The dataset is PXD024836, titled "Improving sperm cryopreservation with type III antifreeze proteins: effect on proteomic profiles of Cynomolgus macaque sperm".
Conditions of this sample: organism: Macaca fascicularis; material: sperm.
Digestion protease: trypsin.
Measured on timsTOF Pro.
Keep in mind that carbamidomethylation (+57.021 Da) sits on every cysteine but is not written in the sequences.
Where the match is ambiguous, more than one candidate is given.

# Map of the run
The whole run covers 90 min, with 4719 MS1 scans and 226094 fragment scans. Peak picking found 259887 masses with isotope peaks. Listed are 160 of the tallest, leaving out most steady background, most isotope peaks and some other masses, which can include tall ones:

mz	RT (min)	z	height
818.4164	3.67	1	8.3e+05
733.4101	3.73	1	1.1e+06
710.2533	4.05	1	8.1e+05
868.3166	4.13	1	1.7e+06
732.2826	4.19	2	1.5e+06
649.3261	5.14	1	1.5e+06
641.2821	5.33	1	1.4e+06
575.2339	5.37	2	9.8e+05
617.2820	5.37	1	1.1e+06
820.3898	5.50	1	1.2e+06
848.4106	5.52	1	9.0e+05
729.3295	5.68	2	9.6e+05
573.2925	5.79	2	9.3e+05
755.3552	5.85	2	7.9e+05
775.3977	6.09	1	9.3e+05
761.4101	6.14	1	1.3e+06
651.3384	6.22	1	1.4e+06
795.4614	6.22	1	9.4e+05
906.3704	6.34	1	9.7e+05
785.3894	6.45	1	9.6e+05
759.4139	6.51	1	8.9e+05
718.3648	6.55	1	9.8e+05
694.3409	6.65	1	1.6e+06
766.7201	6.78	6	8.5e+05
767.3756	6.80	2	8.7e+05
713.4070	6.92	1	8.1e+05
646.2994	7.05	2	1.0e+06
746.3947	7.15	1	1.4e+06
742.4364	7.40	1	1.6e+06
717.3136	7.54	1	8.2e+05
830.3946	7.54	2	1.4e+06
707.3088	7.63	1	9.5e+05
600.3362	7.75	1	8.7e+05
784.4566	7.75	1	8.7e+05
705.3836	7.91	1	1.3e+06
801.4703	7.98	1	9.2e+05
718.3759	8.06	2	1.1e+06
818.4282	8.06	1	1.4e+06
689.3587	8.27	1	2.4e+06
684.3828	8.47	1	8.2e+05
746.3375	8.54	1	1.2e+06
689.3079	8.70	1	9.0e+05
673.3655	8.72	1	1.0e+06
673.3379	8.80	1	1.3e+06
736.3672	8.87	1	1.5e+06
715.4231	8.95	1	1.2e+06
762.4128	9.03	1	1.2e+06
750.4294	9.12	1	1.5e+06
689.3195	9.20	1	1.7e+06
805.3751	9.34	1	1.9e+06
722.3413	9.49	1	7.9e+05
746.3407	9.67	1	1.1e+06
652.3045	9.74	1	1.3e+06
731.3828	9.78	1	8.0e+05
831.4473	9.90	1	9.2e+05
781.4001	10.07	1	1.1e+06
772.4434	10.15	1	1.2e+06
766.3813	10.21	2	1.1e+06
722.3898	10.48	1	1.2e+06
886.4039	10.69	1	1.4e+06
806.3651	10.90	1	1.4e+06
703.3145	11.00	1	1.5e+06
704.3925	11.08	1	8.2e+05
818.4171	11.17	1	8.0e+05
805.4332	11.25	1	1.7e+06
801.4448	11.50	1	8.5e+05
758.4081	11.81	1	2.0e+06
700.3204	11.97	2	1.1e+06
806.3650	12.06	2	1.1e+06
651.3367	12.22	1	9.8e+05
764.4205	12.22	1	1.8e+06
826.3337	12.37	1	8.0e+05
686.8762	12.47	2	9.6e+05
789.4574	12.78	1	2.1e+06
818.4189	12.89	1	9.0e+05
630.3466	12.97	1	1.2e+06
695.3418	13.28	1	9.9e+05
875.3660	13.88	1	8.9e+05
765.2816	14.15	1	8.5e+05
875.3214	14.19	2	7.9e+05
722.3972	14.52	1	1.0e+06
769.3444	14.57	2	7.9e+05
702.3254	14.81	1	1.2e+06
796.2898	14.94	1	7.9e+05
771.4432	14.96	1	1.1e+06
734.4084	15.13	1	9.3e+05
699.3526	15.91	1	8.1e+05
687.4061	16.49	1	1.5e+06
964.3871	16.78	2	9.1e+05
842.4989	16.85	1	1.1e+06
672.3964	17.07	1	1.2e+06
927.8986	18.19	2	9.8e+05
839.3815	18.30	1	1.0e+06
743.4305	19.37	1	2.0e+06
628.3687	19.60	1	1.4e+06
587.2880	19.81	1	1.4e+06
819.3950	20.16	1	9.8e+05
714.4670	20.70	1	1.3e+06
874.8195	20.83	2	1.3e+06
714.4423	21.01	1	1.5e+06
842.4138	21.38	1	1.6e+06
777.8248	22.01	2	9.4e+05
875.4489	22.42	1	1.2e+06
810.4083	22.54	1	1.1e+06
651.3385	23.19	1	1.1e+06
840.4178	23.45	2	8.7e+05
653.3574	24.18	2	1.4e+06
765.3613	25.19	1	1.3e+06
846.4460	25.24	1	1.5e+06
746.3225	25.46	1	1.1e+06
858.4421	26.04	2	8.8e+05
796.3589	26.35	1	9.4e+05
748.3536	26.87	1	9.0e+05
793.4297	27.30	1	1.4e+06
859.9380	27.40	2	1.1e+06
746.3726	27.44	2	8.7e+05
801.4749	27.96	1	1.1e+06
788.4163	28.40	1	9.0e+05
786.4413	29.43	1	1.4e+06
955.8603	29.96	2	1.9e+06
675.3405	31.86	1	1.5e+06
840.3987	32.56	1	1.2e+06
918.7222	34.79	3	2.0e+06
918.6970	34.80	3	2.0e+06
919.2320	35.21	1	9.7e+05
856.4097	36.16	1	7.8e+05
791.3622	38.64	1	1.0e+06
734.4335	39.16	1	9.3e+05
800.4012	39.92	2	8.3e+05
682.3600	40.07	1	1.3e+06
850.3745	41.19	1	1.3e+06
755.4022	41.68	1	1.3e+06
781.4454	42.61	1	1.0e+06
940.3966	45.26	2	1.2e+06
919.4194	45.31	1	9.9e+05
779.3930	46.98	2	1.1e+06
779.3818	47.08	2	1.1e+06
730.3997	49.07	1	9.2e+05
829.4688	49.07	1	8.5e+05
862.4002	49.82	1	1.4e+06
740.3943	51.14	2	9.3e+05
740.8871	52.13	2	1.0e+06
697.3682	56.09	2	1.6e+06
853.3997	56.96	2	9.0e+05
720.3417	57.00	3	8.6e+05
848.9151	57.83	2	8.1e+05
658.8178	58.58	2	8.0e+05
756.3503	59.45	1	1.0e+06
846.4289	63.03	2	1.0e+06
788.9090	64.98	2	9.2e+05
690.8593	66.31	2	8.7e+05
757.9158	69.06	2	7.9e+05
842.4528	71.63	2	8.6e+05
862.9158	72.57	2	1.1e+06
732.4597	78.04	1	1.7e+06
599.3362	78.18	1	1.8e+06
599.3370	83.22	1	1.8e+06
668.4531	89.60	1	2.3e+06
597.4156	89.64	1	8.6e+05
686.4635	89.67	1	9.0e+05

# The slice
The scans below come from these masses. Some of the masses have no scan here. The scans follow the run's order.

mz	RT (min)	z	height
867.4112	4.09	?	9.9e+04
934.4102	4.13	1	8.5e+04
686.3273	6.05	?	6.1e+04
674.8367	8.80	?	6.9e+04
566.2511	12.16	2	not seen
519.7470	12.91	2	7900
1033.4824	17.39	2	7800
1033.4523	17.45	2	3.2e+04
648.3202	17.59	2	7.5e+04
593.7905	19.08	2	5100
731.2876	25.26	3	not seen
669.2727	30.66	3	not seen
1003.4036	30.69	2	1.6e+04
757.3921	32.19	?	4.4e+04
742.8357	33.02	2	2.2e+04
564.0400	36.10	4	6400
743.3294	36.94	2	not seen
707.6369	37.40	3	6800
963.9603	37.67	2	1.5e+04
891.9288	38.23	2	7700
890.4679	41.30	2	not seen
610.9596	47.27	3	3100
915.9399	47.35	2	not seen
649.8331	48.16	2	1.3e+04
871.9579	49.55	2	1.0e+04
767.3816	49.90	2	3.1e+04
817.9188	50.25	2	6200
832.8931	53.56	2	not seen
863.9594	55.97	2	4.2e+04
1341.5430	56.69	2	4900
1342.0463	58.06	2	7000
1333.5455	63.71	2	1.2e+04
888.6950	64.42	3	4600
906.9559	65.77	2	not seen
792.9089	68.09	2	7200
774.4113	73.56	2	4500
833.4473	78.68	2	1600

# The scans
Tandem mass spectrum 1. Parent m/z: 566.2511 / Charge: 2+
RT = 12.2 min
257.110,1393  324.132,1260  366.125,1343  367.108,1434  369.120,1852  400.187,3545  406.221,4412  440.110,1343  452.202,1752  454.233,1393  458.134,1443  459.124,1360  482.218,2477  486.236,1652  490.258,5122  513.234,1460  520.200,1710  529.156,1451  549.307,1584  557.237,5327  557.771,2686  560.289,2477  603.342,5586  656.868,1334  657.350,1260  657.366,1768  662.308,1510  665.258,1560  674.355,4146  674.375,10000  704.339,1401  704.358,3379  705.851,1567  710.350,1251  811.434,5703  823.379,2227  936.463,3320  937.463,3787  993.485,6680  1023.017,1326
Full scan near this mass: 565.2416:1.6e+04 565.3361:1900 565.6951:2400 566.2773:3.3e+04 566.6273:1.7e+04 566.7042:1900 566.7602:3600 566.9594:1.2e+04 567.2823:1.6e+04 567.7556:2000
Assignment: CCHAISLDR
Probability: 0.99
Peak identities: 490.258 y4, 603.342 y5, 674.375 y6, 811.434 y7, 406.221 y7++, 486.236 y8++, 529.156 b4, 657.350 y6-NH3, 440.110 b3-H2O

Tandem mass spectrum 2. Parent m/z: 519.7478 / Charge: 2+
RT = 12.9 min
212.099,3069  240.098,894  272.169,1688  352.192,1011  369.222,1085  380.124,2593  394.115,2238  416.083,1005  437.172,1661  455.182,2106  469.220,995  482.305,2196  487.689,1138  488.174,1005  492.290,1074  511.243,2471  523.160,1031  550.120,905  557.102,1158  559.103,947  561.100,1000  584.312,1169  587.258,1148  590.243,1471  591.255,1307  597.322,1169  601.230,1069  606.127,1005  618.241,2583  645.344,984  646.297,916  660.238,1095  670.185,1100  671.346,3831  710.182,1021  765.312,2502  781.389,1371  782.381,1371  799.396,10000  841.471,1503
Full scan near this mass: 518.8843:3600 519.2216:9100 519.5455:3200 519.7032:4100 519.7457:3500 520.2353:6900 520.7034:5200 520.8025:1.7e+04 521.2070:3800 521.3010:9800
Assignment: QE(-h2o)QSYFVR
Probability: 0.85
Peak identities: 584.312 y4, 671.346 y5, 799.396 y6, 240.098 b2, 455.182 b4, 618.241 b5, 765.312 b6, 781.389 y6-H2O, 782.381 y6-NH3, 437.172 b4-H2O, 601.230 b5-NH3, 212.099 a2, 511.243 precursor-NH3++

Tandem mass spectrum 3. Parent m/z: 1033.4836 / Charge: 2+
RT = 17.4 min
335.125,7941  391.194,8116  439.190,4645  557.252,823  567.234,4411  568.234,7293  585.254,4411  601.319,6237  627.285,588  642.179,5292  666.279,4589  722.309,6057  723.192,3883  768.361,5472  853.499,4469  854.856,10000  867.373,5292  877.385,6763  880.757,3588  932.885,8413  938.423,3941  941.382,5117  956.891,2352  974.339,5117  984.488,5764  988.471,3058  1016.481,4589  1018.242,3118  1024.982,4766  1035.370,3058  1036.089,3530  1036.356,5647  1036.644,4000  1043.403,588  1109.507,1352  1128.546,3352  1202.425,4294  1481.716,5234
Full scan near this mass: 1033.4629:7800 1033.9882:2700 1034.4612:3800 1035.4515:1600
Assignment: GPSAGSQPGGAAAAGAEQPLSER
Probability: 0.55
Peak identities: 391.194 y3, 601.319 y5, 1128.546 y11, 1481.716 y16, 585.254 b7, 867.373 b11, 938.423 b12, 439.190 b6-H2O, 567.234 b7-H2O, 568.234 b7-NH3, 722.309 b9-NH3, 1024.982 precursor-NH3++

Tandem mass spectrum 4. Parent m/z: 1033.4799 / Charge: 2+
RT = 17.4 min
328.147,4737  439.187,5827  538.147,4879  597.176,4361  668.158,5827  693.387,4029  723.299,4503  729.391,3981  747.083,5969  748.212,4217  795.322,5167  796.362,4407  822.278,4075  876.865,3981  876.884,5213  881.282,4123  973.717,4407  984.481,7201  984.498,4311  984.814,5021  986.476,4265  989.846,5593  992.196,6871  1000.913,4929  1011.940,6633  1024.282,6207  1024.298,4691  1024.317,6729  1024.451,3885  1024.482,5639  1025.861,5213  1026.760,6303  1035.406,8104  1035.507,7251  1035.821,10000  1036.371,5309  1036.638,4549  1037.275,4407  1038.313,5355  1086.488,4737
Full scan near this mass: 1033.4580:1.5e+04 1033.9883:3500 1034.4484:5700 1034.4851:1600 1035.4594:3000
Assignment: GPSAGSQPGGAAAAGAEQPLSER
Probability: 0.60
Peak identities: 729.391 y6, 986.476 y9, 796.362 b10, 439.187 b6-H2O, 1024.482 precursor-H2O++

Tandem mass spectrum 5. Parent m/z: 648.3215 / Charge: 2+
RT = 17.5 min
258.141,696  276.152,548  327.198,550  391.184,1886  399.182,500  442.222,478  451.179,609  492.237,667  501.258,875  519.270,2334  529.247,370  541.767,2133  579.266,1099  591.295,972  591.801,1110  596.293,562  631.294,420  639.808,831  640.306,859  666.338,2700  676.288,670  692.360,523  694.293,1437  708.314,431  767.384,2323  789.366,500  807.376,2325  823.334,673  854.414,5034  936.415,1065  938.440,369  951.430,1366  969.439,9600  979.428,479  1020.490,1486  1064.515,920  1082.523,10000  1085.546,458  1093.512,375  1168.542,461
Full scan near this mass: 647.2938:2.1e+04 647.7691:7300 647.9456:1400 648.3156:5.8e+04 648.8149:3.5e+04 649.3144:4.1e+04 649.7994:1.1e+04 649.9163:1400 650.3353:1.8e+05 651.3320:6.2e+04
Assignment: NVLDSTFKDEK
Probability: 0.99
Peak identities: 276.152 y2, 519.270 y4, 666.338 y5, 767.384 y6, 854.414 y7, 969.439 y8, 1082.523 y9, 541.767 y9++, 591.295 y10++, 327.198 b3, 442.222 b4, 1020.490 b9, 258.141 y2-H2O, 501.258 y4-H2O, 951.430 y8-H2O, 1064.515 y9-H2O, 639.808 precursor-NH3++, 451.179 internal DSTF, 492.237 internal TFKD, 591.801 y10++ 13C, 640.306 precursor-NH3++ 13C

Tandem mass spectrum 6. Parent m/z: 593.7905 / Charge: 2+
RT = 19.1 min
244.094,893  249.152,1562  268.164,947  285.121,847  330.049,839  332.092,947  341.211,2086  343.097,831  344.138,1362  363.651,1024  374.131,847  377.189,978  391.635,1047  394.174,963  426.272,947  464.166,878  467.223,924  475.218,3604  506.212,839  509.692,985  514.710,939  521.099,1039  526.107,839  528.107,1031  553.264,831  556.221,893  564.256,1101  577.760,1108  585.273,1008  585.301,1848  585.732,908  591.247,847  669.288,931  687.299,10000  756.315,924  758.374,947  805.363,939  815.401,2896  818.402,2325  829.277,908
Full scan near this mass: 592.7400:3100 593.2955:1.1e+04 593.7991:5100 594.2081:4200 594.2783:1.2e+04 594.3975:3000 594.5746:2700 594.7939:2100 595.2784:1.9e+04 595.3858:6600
Assignment: (pyro)-QFIKPDGENR
Probability: 0.90
Peak identities: 475.218 y4, 687.299 y6, 815.401 y7, 669.288 y6-H2O, 585.273 precursor-NH3++

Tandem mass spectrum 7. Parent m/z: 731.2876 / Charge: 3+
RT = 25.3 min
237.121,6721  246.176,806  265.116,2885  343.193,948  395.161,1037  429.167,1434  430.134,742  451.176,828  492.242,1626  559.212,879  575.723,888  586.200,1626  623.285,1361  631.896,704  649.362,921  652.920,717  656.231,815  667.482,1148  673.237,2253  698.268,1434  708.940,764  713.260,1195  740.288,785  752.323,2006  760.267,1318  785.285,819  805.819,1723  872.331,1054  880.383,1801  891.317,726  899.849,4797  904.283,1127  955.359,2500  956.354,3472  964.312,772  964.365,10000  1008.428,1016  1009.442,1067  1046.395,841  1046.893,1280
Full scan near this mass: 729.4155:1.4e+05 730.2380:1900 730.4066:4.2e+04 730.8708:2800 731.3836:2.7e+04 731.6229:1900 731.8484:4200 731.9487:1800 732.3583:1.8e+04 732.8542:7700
Assignment: TYEGMMHSSCQQEMMDVK
Probability: 0.99
Peak identities: 246.176 y2, 492.242 y4, 623.285 y5, 752.323 y6, 880.383 y7, 1008.428 y8, 805.819 y13++, 899.849 y15++, 964.365 y16++, 265.116 b2, 451.176 b4, 713.260 b6, 785.285 b13++, 343.193 y3-H2O, 955.359 y16-H2O++, 237.121 a2

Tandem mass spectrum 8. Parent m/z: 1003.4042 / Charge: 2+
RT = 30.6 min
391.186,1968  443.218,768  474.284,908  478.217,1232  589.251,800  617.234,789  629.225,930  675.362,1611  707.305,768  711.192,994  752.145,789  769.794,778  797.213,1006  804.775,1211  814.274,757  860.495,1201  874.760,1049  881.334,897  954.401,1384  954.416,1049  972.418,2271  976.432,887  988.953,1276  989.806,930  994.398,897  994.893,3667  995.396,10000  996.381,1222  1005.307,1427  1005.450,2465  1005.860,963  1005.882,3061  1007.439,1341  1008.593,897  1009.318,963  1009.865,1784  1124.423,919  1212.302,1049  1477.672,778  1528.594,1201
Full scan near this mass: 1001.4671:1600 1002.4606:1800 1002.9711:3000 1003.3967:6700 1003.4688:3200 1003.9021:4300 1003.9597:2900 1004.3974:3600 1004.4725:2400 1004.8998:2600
Assignment: QVQSYMEHHCNNSTDR
Probability: 0.30
Peak identities: 478.217 y4, 443.218 b4, 1528.594 b12, 881.334 y14-NH3++, 589.251 b5-NH3, 994.398 precursor-H2O++, 994.893 precursor-NH3++

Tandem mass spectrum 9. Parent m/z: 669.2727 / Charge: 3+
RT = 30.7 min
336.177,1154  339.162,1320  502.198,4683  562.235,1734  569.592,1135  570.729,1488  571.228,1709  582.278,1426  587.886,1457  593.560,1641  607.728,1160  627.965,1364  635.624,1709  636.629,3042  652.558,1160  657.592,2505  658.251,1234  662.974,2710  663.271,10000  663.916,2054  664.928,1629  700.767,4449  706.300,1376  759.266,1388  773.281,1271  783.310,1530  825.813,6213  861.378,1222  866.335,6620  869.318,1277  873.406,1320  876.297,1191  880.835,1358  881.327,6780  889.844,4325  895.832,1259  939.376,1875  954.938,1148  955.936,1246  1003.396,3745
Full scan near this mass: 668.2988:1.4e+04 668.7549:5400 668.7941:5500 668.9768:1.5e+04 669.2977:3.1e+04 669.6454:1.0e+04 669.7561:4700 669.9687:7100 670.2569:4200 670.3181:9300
Assignment: QVQSYMEHHCNNSTDR
Probability: 0.99
Peak identities: 706.300 y6, 866.335 y7, 1003.396 y8, 502.198 y8++, 570.729 y9++, 700.767 y11++, 825.813 y13++, 889.844 y14++, 593.560 y14+++, 939.376 y15++, 880.835 y14-H2O++, 881.327 y14-NH3++, 339.162 b3-NH3, 562.235 b9-NH3++, 663.271 precursor-H2O+++, 571.228 y9++ 13C

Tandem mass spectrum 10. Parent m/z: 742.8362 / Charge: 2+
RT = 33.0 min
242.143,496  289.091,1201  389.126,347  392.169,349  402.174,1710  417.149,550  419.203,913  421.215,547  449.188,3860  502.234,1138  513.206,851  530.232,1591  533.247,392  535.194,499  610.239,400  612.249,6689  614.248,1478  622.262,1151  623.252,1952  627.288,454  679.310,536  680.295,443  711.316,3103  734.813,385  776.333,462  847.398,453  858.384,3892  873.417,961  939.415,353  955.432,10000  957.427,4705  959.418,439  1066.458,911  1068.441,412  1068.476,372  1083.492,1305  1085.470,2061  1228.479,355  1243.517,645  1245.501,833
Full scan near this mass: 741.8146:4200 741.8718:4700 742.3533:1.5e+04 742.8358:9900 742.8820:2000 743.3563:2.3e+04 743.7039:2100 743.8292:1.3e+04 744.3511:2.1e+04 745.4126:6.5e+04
Assignment: AGLCQPFVYGGCR
Probability: 0.99
Peak identities: 392.169 y3, 449.188 y4, 612.249 y5, 711.316 y6, 858.384 y7, 955.432 y8, 1083.492 y9, 1243.517 y10, 622.262 y10++, 242.143 b3, 402.174 b4, 530.232 b5, 627.288 b6, 873.417 b8, 1066.458 y9-NH3, 513.206 b5-NH3, 289.091 internal CQ

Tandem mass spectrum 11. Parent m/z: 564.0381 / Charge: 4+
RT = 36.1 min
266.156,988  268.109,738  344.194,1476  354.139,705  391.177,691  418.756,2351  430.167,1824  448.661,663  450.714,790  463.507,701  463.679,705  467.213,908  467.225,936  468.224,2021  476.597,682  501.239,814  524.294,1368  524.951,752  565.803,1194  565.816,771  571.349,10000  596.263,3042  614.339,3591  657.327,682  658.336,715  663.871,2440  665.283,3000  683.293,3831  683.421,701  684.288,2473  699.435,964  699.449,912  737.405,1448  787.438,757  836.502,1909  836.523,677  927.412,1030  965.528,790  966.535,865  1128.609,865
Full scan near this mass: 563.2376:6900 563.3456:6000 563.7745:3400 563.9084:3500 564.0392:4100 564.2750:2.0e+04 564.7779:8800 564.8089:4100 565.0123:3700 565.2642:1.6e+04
Assignment: HTDLESPFVVYEHKPVSLR
Probability: 0.99
Peak identities: 571.349 y5, 699.449 y6, 836.502 y7, 418.756 y7++, 965.528 y8, 1128.609 y9, 614.339 y10++, 663.871 y11++, 737.405 y12++, 524.294 y13+++, 354.139 b3, 467.225 b4, 596.263 b5, 683.293 b6, 927.412 b8, 665.283 b6-H2O, 344.194 internal PFV, 430.167 internal YEH, 966.535 y8 13C

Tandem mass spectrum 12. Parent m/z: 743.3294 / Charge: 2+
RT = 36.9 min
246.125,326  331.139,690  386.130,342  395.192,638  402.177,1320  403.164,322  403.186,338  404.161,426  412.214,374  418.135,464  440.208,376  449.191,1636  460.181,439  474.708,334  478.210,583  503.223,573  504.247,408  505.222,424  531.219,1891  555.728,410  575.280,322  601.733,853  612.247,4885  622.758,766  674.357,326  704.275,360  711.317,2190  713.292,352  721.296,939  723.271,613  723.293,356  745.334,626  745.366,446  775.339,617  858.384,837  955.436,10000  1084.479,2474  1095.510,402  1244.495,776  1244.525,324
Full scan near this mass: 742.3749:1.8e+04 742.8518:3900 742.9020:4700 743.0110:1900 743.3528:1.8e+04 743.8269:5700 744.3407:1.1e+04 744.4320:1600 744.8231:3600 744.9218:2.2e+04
Compared with scan 10, this peptide measures about 0.99 Da heavier. The peaks in common include that scan's b4, y4, y5, y6, y7 and y8. Moved by the same mass, divided by the ion's charge: that scan's b5 to 531.219, y9 to 1084.479, y10++ to 622.758.
Assignment: AGLCQ(deam)PFVYGGCR
Probability: 0.99
Peak identities: 449.191 y4, 612.247 y5, 711.317 y6, 858.384 y7, 955.436 y8, 1084.479 y9, 622.758 y10++, 402.177 b4, 531.219 b5, 775.339 b7, 503.223 a5, 331.139 internal GLC, 403.164 internal LCQ(deam), 460.181 internal GLCQ(deam)

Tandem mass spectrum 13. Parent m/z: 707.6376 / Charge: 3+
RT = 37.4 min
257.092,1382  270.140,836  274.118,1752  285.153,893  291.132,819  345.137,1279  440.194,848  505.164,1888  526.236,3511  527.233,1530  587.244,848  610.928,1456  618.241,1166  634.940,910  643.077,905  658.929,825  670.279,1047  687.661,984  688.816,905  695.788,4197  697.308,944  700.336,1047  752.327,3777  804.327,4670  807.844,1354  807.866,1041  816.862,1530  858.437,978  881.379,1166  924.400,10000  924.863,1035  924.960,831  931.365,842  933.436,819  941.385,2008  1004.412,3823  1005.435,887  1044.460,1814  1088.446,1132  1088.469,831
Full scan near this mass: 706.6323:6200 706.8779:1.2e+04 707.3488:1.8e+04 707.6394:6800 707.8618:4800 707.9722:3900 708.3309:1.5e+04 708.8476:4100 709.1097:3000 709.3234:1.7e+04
Assignment: LCSEQLSSQFHYDYGMR
Probability: 0.99
Peak identities: 526.236 y4, 804.327 y6, 941.385 y7, 1088.469 y8, 695.788 y11++, 752.327 y12++, 924.400 y15++, 1004.412 y16++, 274.118 b2, 618.241 b5, 807.844 y13-NH3++, 345.137 internal SEQ, 505.164 internal CSEQ

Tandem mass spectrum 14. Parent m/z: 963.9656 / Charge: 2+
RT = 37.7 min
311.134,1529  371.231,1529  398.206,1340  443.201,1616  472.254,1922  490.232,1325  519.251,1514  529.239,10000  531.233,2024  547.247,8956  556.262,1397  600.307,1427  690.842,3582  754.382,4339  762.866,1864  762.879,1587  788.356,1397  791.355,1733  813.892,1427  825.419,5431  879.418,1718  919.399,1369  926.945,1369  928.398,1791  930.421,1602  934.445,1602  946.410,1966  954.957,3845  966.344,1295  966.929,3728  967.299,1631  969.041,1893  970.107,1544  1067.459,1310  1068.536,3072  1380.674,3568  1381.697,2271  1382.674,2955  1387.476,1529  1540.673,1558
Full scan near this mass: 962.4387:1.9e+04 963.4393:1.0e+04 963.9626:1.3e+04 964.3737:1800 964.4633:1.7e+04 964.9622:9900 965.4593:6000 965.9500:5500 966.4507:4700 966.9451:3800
Assignment: LGMTGSPSGASGVAYGYPVR
Probability: 0.90
Peak identities: 371.231 y3, 754.382 y6, 825.419 y7, 1068.536 y10, 1380.674 y14, 690.842 y14++, 762.879 y16++, 547.247 b6, 788.356 b9, 946.410 b11, 529.239 b6-H2O, 928.398 b11-H2O, 519.251 a6, 954.957 precursor-H2O++

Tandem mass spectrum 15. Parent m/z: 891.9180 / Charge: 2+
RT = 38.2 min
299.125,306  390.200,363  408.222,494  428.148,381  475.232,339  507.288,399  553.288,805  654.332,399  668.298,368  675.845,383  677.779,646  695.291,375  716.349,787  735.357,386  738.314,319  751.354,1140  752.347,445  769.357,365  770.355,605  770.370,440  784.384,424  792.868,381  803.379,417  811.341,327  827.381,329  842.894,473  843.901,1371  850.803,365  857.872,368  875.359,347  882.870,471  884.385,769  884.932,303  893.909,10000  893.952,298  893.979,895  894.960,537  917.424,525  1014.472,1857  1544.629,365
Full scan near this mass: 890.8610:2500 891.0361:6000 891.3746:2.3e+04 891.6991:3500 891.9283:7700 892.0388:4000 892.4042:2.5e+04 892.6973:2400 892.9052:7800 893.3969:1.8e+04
Assignment: PLNVESEPNSPQTQDK
Probability: 0.90
Peak identities: 390.200 y3, 716.349 y6, 803.379 y7, 917.424 y8, 1014.472 y9, 553.288 b5, 769.357 b7, 751.354 b7-H2O, 752.347 b7-NH3

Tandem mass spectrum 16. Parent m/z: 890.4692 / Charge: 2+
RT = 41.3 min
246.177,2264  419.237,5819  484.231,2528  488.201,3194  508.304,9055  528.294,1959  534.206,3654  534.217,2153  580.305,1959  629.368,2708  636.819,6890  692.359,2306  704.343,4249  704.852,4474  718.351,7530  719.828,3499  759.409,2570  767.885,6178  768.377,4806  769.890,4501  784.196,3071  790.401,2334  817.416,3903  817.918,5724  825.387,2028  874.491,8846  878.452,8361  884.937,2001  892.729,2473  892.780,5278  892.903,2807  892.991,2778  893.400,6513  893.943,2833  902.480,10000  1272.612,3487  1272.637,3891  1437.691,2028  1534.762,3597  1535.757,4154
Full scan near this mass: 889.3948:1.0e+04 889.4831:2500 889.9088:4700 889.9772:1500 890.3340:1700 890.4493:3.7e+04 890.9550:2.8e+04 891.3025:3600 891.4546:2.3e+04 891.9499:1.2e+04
Assignment: YVRPICLPGTDYVVK
Probability: 0.99
Peak identities: 246.177 y2, 508.304 y4, 878.452 y8, 759.409 y13++, 419.237 b3, 629.368 b5, 902.480 b7, 1272.637 b11, 636.819 b11++, 718.351 b12++, 1534.762 b13, 767.885 b13++, 817.416 b14++, 874.491 a7, 534.217 internal PGTDY, 817.918 b14++ 13C, 1535.757 b13 13C

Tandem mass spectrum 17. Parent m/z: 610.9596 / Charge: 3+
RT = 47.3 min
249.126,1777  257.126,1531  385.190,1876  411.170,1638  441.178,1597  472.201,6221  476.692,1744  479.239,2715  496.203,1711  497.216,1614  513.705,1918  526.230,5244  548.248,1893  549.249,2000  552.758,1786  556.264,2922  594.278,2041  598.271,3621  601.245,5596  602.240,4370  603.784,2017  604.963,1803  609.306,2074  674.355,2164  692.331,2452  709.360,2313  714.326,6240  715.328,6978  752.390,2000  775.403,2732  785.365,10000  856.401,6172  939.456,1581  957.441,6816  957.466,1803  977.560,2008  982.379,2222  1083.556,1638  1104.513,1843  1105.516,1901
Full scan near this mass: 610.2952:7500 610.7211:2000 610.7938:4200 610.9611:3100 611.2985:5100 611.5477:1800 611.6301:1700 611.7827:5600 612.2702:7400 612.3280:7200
Assignment: QQQQLTFTAALEHCR
Probability: 0.99
Peak identities: 472.201 y3, 601.245 y4, 714.326 y5, 785.365 y6, 856.401 y7, 957.466 y8, 479.239 y8++, 1104.513 y9, 552.758 y9++, 257.126 b2, 385.190 b3, 939.456 y8-H2O, 594.278 y10-H2O++, 715.328 y12-NH3++, 496.203 b4-NH3, 609.306 b5-NH3, 709.360 b6-H2O, 604.963 precursor-H2O+++, 1105.516 y9 13C

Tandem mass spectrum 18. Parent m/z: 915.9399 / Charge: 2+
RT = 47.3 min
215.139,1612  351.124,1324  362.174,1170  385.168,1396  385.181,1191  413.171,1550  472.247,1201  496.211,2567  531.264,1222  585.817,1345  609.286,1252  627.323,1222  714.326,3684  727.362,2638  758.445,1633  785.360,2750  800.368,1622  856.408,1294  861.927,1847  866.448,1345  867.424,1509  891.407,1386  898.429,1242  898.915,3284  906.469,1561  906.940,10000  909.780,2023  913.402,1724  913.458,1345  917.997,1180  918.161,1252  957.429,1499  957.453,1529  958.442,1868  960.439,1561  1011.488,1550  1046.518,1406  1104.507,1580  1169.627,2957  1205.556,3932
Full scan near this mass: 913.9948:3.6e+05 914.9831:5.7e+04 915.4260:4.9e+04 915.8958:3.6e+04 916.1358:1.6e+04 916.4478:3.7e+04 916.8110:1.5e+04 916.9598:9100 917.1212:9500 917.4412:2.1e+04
Same neutral mass as scan 17, in a different charge state and at about the same time. Shared peaks include scan 17's b3, y5, y6, y7, y8 and y9.
Assignment: QQQQLTFTAALEHCR
Probability: 0.99
Peak identities: 714.326 y5, 785.360 y6, 856.408 y7, 957.453 y8, 1104.507 y9, 1205.556 y10, 385.181 b3, 727.362 b6, 1046.518 b9, 496.211 b4-NH3, 609.286 b5-NH3, 958.442 b8-NH3, 906.940 precursor-H2O++

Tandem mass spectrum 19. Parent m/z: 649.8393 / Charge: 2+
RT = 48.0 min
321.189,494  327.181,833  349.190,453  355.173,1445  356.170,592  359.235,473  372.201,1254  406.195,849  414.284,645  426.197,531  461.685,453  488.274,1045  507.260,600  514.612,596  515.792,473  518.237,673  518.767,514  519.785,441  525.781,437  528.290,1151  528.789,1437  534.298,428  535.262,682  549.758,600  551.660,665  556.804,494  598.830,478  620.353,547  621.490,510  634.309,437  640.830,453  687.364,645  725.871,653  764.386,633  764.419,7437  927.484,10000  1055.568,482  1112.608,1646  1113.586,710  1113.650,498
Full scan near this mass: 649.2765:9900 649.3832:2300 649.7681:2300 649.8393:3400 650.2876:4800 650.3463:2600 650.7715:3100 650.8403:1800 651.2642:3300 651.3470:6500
Assignment: WGKYLYEIAR
Probability: 0.99
Peak identities: 359.235 y3, 488.274 y4, 764.419 y6, 927.484 y7, 1055.568 y8, 528.290 y8++, 1112.608 y9, 556.804 y9++, 372.201 b3, 535.262 b4, 634.309 y5-NH3, 519.785 y8-NH3++, 355.173 b3-NH3, 518.237 b4-NH3, 518.767 b8-NH3++, 640.830 precursor-H2O++, 406.195 internal LYE, 528.789 y8++ 13C

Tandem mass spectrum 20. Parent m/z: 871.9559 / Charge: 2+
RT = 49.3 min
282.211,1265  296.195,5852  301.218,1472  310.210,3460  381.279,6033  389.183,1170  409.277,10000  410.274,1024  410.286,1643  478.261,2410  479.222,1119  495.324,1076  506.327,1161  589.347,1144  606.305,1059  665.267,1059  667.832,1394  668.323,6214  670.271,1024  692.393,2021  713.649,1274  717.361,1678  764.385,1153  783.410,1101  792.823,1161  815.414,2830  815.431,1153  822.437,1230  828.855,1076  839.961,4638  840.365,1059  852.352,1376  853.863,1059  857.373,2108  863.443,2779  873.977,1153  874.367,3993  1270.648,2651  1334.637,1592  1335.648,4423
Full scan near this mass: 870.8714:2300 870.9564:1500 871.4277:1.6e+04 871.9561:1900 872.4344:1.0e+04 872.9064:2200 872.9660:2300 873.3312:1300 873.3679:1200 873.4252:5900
Assignment: LPVVPGEEETTILM(ox)AK
Probability: 0.90
Peak identities: 478.261 y4, 1334.637 y12, 667.832 y12++, 717.361 y13++, 815.431 y15++, 310.210 b3, 409.277 b4, 506.327 b5, 692.393 b7, 1270.648 y12-CH4SO, 282.211 a3, 839.961 precursor-CH4SO++, 863.443 precursor-NH3++, 296.195 internal PVV

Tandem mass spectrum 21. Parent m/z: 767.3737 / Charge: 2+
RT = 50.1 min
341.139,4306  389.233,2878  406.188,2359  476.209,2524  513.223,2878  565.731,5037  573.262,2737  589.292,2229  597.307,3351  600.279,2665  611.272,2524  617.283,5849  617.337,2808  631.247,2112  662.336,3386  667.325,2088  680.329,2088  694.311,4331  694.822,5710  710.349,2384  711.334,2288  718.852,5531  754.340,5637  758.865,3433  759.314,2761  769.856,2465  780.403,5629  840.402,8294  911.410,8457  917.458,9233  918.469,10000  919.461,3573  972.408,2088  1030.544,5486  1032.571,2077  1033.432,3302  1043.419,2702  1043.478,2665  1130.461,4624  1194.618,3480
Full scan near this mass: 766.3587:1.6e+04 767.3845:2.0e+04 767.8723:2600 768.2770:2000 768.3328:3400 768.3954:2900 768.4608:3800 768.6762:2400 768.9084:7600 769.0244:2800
Assignment: PNEYIHYDLLEK
Probability: 0.99
Peak identities: 389.233 y3, 617.337 y5, 780.403 y6, 917.458 y7, 1030.544 y8, 597.307 y9++, 718.852 y11++, 341.139 b3, 617.283 b5, 754.340 b6, 573.262 b9++, 694.311 b11++, 589.292 a5, 758.865 precursor-NH3++, 918.469 y7 13C

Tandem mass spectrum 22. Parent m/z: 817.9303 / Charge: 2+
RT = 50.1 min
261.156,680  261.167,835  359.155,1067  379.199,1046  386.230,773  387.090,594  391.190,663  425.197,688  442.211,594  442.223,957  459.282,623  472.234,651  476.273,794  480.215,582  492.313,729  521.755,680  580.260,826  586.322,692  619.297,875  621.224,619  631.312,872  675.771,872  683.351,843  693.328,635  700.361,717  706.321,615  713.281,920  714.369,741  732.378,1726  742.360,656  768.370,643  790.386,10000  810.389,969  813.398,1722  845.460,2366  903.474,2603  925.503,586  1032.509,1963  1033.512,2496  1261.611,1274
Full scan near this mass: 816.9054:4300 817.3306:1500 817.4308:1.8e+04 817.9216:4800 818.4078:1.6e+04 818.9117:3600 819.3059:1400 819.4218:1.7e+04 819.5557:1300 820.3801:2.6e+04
Assignment: IFITQQ(deam)IPISDSSGK
Probability: 0.98
Peak identities: 580.260 y6, 693.328 y7, 790.386 y8, 903.474 y9, 1032.509 y10, 1261.611 y12, 631.312 y12++, 261.156 b2, 732.378 b6, 845.460 b7, 586.322 b5-NH3, 714.369 b6-H2O, 925.503 b8-NH3, 359.155 internal TQQ(deam), 472.234 internal ITQQ(deam), 1033.512 y10 13C

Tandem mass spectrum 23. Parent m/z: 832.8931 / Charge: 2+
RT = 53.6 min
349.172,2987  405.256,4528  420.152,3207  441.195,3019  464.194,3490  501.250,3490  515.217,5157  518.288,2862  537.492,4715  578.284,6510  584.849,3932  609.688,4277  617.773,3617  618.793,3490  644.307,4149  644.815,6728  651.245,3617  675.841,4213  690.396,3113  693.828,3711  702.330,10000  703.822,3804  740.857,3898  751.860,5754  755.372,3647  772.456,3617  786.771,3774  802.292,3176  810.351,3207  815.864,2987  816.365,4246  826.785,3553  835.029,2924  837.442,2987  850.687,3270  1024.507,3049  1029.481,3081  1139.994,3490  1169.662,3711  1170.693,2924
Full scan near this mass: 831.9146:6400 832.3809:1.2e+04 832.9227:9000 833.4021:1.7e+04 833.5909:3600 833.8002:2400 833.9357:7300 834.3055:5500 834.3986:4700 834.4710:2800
Assignment: YVDHQGQLFLDDSK
Probability: 0.50
Peak identities: 349.172 y3, 464.194 y4, 837.442 y7, 515.217 b4, 810.351 b7-H2O

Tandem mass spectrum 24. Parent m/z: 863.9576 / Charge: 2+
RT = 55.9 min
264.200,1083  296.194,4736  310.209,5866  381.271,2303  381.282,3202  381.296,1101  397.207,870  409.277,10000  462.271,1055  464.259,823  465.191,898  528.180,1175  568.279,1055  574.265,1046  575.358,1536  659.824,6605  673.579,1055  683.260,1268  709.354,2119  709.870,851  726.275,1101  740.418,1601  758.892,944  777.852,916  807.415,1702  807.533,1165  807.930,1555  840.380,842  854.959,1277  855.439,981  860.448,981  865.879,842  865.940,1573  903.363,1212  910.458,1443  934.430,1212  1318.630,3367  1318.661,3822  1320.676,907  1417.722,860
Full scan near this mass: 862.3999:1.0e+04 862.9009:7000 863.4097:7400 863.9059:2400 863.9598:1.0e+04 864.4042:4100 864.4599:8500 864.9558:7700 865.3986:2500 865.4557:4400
Compared with scan 20, this peptide measures about 16.00 Da lighter. The peaks in common include that scan's b3 and b4. Shifted by that mass, divided by the ion's charge: scan 20's y4 to 462.271, y12 to 1318.661, y12++ to 659.824, y13++ to 709.354, y15++ to 807.415.
Assignment: LPVVPGEEETTILMAK
Probability: 0.90
Peak identities: 462.271 y4, 575.358 y5, 1318.661 y12, 659.824 y12++, 1417.722 y13, 709.354 y13++, 758.892 y14++, 807.415 y15++, 310.209 b3, 409.277 b4, 574.265 y10-NH3++, 381.282 a4, 854.959 precursor-H2O++, 855.439 precursor-NH3++, 296.194 internal PVV

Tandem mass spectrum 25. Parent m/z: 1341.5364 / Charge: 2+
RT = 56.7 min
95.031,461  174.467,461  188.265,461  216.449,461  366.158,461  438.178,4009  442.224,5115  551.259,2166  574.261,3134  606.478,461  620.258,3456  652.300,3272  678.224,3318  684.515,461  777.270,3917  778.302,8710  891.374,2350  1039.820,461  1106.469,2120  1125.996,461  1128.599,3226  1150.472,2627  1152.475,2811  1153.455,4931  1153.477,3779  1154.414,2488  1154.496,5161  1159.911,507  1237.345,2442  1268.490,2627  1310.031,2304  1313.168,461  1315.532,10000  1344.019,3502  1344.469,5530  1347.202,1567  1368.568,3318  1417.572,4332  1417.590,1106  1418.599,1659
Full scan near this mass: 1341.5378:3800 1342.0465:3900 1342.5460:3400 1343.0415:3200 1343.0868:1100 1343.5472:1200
Assignment: DFNPVCGTDM(ox)ITYPNECTLCMK
Probability: 0.90
Peak identities: 438.178 y3, 551.259 y4, 652.300 y5, 1152.475 y9, 1315.532 y10, 1153.477 y19++, 891.374 b8

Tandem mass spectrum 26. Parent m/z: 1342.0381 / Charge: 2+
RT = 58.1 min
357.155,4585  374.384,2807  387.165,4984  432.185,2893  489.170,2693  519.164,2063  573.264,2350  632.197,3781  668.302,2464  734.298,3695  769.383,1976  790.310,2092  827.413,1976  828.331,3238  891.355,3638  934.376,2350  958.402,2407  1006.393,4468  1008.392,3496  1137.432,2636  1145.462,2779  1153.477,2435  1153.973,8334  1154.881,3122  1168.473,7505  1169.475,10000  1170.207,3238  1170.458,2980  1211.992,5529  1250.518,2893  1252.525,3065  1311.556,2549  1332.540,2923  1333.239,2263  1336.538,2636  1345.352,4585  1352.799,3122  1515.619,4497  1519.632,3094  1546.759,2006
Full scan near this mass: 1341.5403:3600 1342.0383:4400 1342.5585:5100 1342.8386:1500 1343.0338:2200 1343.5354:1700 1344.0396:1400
Assignment: DFNPVCGTDMITYPN(deam)ECTLCM(ox)K
Probability: 0.60
Runners-up: DFNPVCGTDMITYPNECTLCM(ox)K selected as M+1, probability 0.35
Peak identities, taking the likeliest candidate: 668.302 y5, 828.331 y6, 1169.475 y9, 1332.540 y10, 1153.973 y19++, 573.264 b5, 790.310 b7, 891.355 b8, 1006.393 b9, 1137.432 b10, 1250.518 b11, 1145.462 y19-NH3++, 357.155 internal PVC

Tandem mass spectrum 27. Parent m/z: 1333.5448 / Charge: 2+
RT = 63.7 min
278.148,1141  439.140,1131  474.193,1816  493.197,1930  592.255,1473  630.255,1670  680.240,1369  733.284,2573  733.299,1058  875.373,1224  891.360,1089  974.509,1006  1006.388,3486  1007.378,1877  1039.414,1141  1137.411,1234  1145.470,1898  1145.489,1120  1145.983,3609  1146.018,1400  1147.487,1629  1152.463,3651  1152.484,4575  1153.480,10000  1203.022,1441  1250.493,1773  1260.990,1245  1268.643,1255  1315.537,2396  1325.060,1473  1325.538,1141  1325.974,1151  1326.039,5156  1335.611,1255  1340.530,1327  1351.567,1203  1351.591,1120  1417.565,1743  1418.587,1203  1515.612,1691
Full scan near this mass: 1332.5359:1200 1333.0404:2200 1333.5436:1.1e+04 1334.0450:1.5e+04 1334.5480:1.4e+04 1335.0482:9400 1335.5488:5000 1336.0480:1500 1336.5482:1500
Relative to scan 25, the neutral mass is about 15.98 Da lighter. Shared peaks include scan 25's b8, y9 and y10. Moved by the same mass, divided by the ion's charge: scan 25's y19++ to 1145.489.
Assignment: DFNPVCGTDMITYPNECTLCMK
Probability: 0.90
Peak identities: 278.148 y2, 1152.484 y9, 1315.537 y10, 1145.489 y19++, 474.193 b4, 733.299 b6, 891.360 b8, 1006.388 b9, 1137.411 b10, 1250.493 b11, 1351.567 b12, 1325.060 precursor-NH3++, 630.255 internal PVCGTD

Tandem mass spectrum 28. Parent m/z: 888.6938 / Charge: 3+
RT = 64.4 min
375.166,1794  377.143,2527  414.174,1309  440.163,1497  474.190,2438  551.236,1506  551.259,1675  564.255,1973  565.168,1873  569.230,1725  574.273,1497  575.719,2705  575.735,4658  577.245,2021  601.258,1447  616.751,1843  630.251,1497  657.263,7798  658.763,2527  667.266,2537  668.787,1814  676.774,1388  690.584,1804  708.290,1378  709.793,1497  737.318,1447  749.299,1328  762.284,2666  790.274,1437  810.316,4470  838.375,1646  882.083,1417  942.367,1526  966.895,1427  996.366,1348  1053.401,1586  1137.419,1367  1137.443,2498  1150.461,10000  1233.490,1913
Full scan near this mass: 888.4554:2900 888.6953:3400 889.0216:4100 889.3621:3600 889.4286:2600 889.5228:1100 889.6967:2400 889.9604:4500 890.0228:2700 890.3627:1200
Assignment: DFNPVCGTDMITYPNECT(-h2o)LCM(ox)K
Probability: 0.30
Peak identities: 810.316 y6, 1053.401 y8, 1150.461 y9, 575.735 y9++, 657.263 y10++, 377.143 b3, 474.190 b4, 1137.443 b10, 1233.490 b11-NH3, 375.166 internal YPN, 414.174 internal PVCG, 630.251 internal PVCGTD

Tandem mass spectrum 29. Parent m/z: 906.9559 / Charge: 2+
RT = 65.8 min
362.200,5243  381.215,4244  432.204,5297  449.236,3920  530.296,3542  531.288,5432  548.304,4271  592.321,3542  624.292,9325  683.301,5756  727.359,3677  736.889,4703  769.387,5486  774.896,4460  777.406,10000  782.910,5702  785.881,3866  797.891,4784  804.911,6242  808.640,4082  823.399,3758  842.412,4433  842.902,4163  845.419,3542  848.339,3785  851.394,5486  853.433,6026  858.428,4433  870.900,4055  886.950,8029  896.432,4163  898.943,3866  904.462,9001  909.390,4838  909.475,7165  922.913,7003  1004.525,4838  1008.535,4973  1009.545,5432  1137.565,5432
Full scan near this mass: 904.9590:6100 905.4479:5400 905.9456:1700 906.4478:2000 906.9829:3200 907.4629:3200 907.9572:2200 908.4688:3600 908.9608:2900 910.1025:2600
Assignment: TFLSVQEVTAIENYAK
Probability: 0.90
Peak identities: 381.215 y3, 624.292 y5, 909.475 y8, 1008.535 y9, 1137.565 y10, 782.910 y14++, 362.200 b3, 449.236 b4, 548.304 b5, 904.462 b8, 530.296 b5-H2O, 1009.545 y9 13C

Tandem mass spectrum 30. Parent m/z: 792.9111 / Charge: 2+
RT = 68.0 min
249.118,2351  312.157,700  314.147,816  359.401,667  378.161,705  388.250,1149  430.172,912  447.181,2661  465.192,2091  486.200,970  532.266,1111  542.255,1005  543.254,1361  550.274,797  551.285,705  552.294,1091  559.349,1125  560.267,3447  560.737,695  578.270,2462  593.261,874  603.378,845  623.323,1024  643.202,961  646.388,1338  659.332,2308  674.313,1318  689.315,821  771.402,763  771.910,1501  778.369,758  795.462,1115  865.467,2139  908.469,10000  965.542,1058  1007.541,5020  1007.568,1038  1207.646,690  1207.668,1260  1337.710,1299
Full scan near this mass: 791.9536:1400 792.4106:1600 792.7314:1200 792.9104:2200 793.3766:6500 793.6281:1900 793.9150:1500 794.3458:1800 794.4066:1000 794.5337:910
Assignment: TFESLVDFSK(carb)ALGK
Probability: 0.90
Peak identities: 388.250 y4, 559.349 y5, 908.469 y8, 1007.541 y9, 1207.646 y11, 249.118 b2, 378.161 b3, 465.192 b4, 578.270 b5, 447.181 b4-H2O, 560.267 b5-H2O, 659.332 b6-H2O

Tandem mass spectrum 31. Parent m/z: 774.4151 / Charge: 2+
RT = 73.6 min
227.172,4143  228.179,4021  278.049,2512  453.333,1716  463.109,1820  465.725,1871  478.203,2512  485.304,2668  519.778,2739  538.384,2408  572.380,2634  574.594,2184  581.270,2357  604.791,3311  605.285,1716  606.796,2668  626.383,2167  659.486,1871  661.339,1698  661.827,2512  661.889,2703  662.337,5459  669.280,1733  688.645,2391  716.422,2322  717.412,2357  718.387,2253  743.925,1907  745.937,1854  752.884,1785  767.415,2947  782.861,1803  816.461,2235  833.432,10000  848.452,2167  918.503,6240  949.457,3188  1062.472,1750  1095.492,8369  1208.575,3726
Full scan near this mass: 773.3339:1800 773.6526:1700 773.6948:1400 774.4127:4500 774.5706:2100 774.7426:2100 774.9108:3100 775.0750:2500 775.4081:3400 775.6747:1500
Assignment: LIILM(ox)DPFEEALK
Probability: 0.90
Peak identities: 833.432 y7, 1095.492 y9, 1208.575 y10, 604.791 y10++, 661.339 y11++, 227.172 b2, 465.725 y8-H2O++

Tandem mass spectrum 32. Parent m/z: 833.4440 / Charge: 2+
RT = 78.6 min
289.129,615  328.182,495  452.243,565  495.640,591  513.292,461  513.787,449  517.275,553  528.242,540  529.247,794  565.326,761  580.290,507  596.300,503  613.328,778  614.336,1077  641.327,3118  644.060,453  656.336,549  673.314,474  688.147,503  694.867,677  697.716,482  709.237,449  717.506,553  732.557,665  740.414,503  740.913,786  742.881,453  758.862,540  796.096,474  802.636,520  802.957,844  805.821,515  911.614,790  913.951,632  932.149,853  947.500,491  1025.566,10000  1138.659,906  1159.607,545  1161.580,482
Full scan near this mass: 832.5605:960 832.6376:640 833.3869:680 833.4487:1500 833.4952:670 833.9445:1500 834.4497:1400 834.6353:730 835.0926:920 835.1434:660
Assignment: GEPLMLPPPLELGFR
Probability: 0.60
Peak identities: 1025.566 y9, 513.292 y9++, 1138.659 y10, 740.414 y13++, 528.242 b5, 641.327 b6, 613.328 a6, 740.913 y13++ 13C

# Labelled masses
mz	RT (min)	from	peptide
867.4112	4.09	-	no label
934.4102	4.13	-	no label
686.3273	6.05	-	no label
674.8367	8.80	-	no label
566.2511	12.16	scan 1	CCHAISLDR
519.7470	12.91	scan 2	QE(-h2o)QSYFVR
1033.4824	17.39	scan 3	GPSAGSQPGGAAAAGAEQPLSER (uncertain)
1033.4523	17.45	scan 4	GPSAGSQPGGAAAAGAEQPLSER (uncertain)
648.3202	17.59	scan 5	NVLDSTFKDEK
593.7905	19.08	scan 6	(pyro)-QFIKPDGENR
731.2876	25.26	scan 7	TYEGMMHSSCQQEMMDVK
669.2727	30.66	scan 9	QVQSYMEHHCNNSTDR
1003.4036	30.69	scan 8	QVQSYMEHHCNNSTDR (only a guess)
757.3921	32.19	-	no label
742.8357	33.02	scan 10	AGLCQPFVYGGCR
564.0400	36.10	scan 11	HTDLESPFVVYEHKPVSLR
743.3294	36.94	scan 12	AGLCQ(deam)PFVYGGCR
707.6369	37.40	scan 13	LCSEQLSSQFHYDYGMR
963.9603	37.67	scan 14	LGMTGSPSGASGVAYGYPVR
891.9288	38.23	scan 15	PLNVESEPNSPQTQDK
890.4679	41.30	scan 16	YVRPICLPGTDYVVK
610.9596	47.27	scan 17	QQQQLTFTAALEHCR
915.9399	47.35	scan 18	QQQQLTFTAALEHCR
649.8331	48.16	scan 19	WGKYLYEIAR
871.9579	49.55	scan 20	LPVVPGEEETTILM(ox)AK
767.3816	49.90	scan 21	PNEYIHYDLLEK
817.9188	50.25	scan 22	IFITQQ(deam)IPISDSSGK
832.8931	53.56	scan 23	YVDHQGQLFLDDSK (uncertain)
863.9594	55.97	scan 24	LPVVPGEEETTILMAK
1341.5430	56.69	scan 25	DFNPVCGTDM(ox)ITYPNECTLCMK
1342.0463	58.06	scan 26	DFNPVCGTDMITYPN(deam)ECTLCM(ox)K (uncertain)
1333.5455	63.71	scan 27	DFNPVCGTDMITYPNECTLCMK
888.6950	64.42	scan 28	DFNPVCGTDMITYPNECT(-h2o)LCM(ox)K (only a guess)
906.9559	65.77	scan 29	TFLSVQEVTAIENYAK
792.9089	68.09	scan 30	TFESLVDFSK(carb)ALGK
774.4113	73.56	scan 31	LIILM(ox)DPFEEALK
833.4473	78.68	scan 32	GEPLMLPPPLELGFR (uncertain)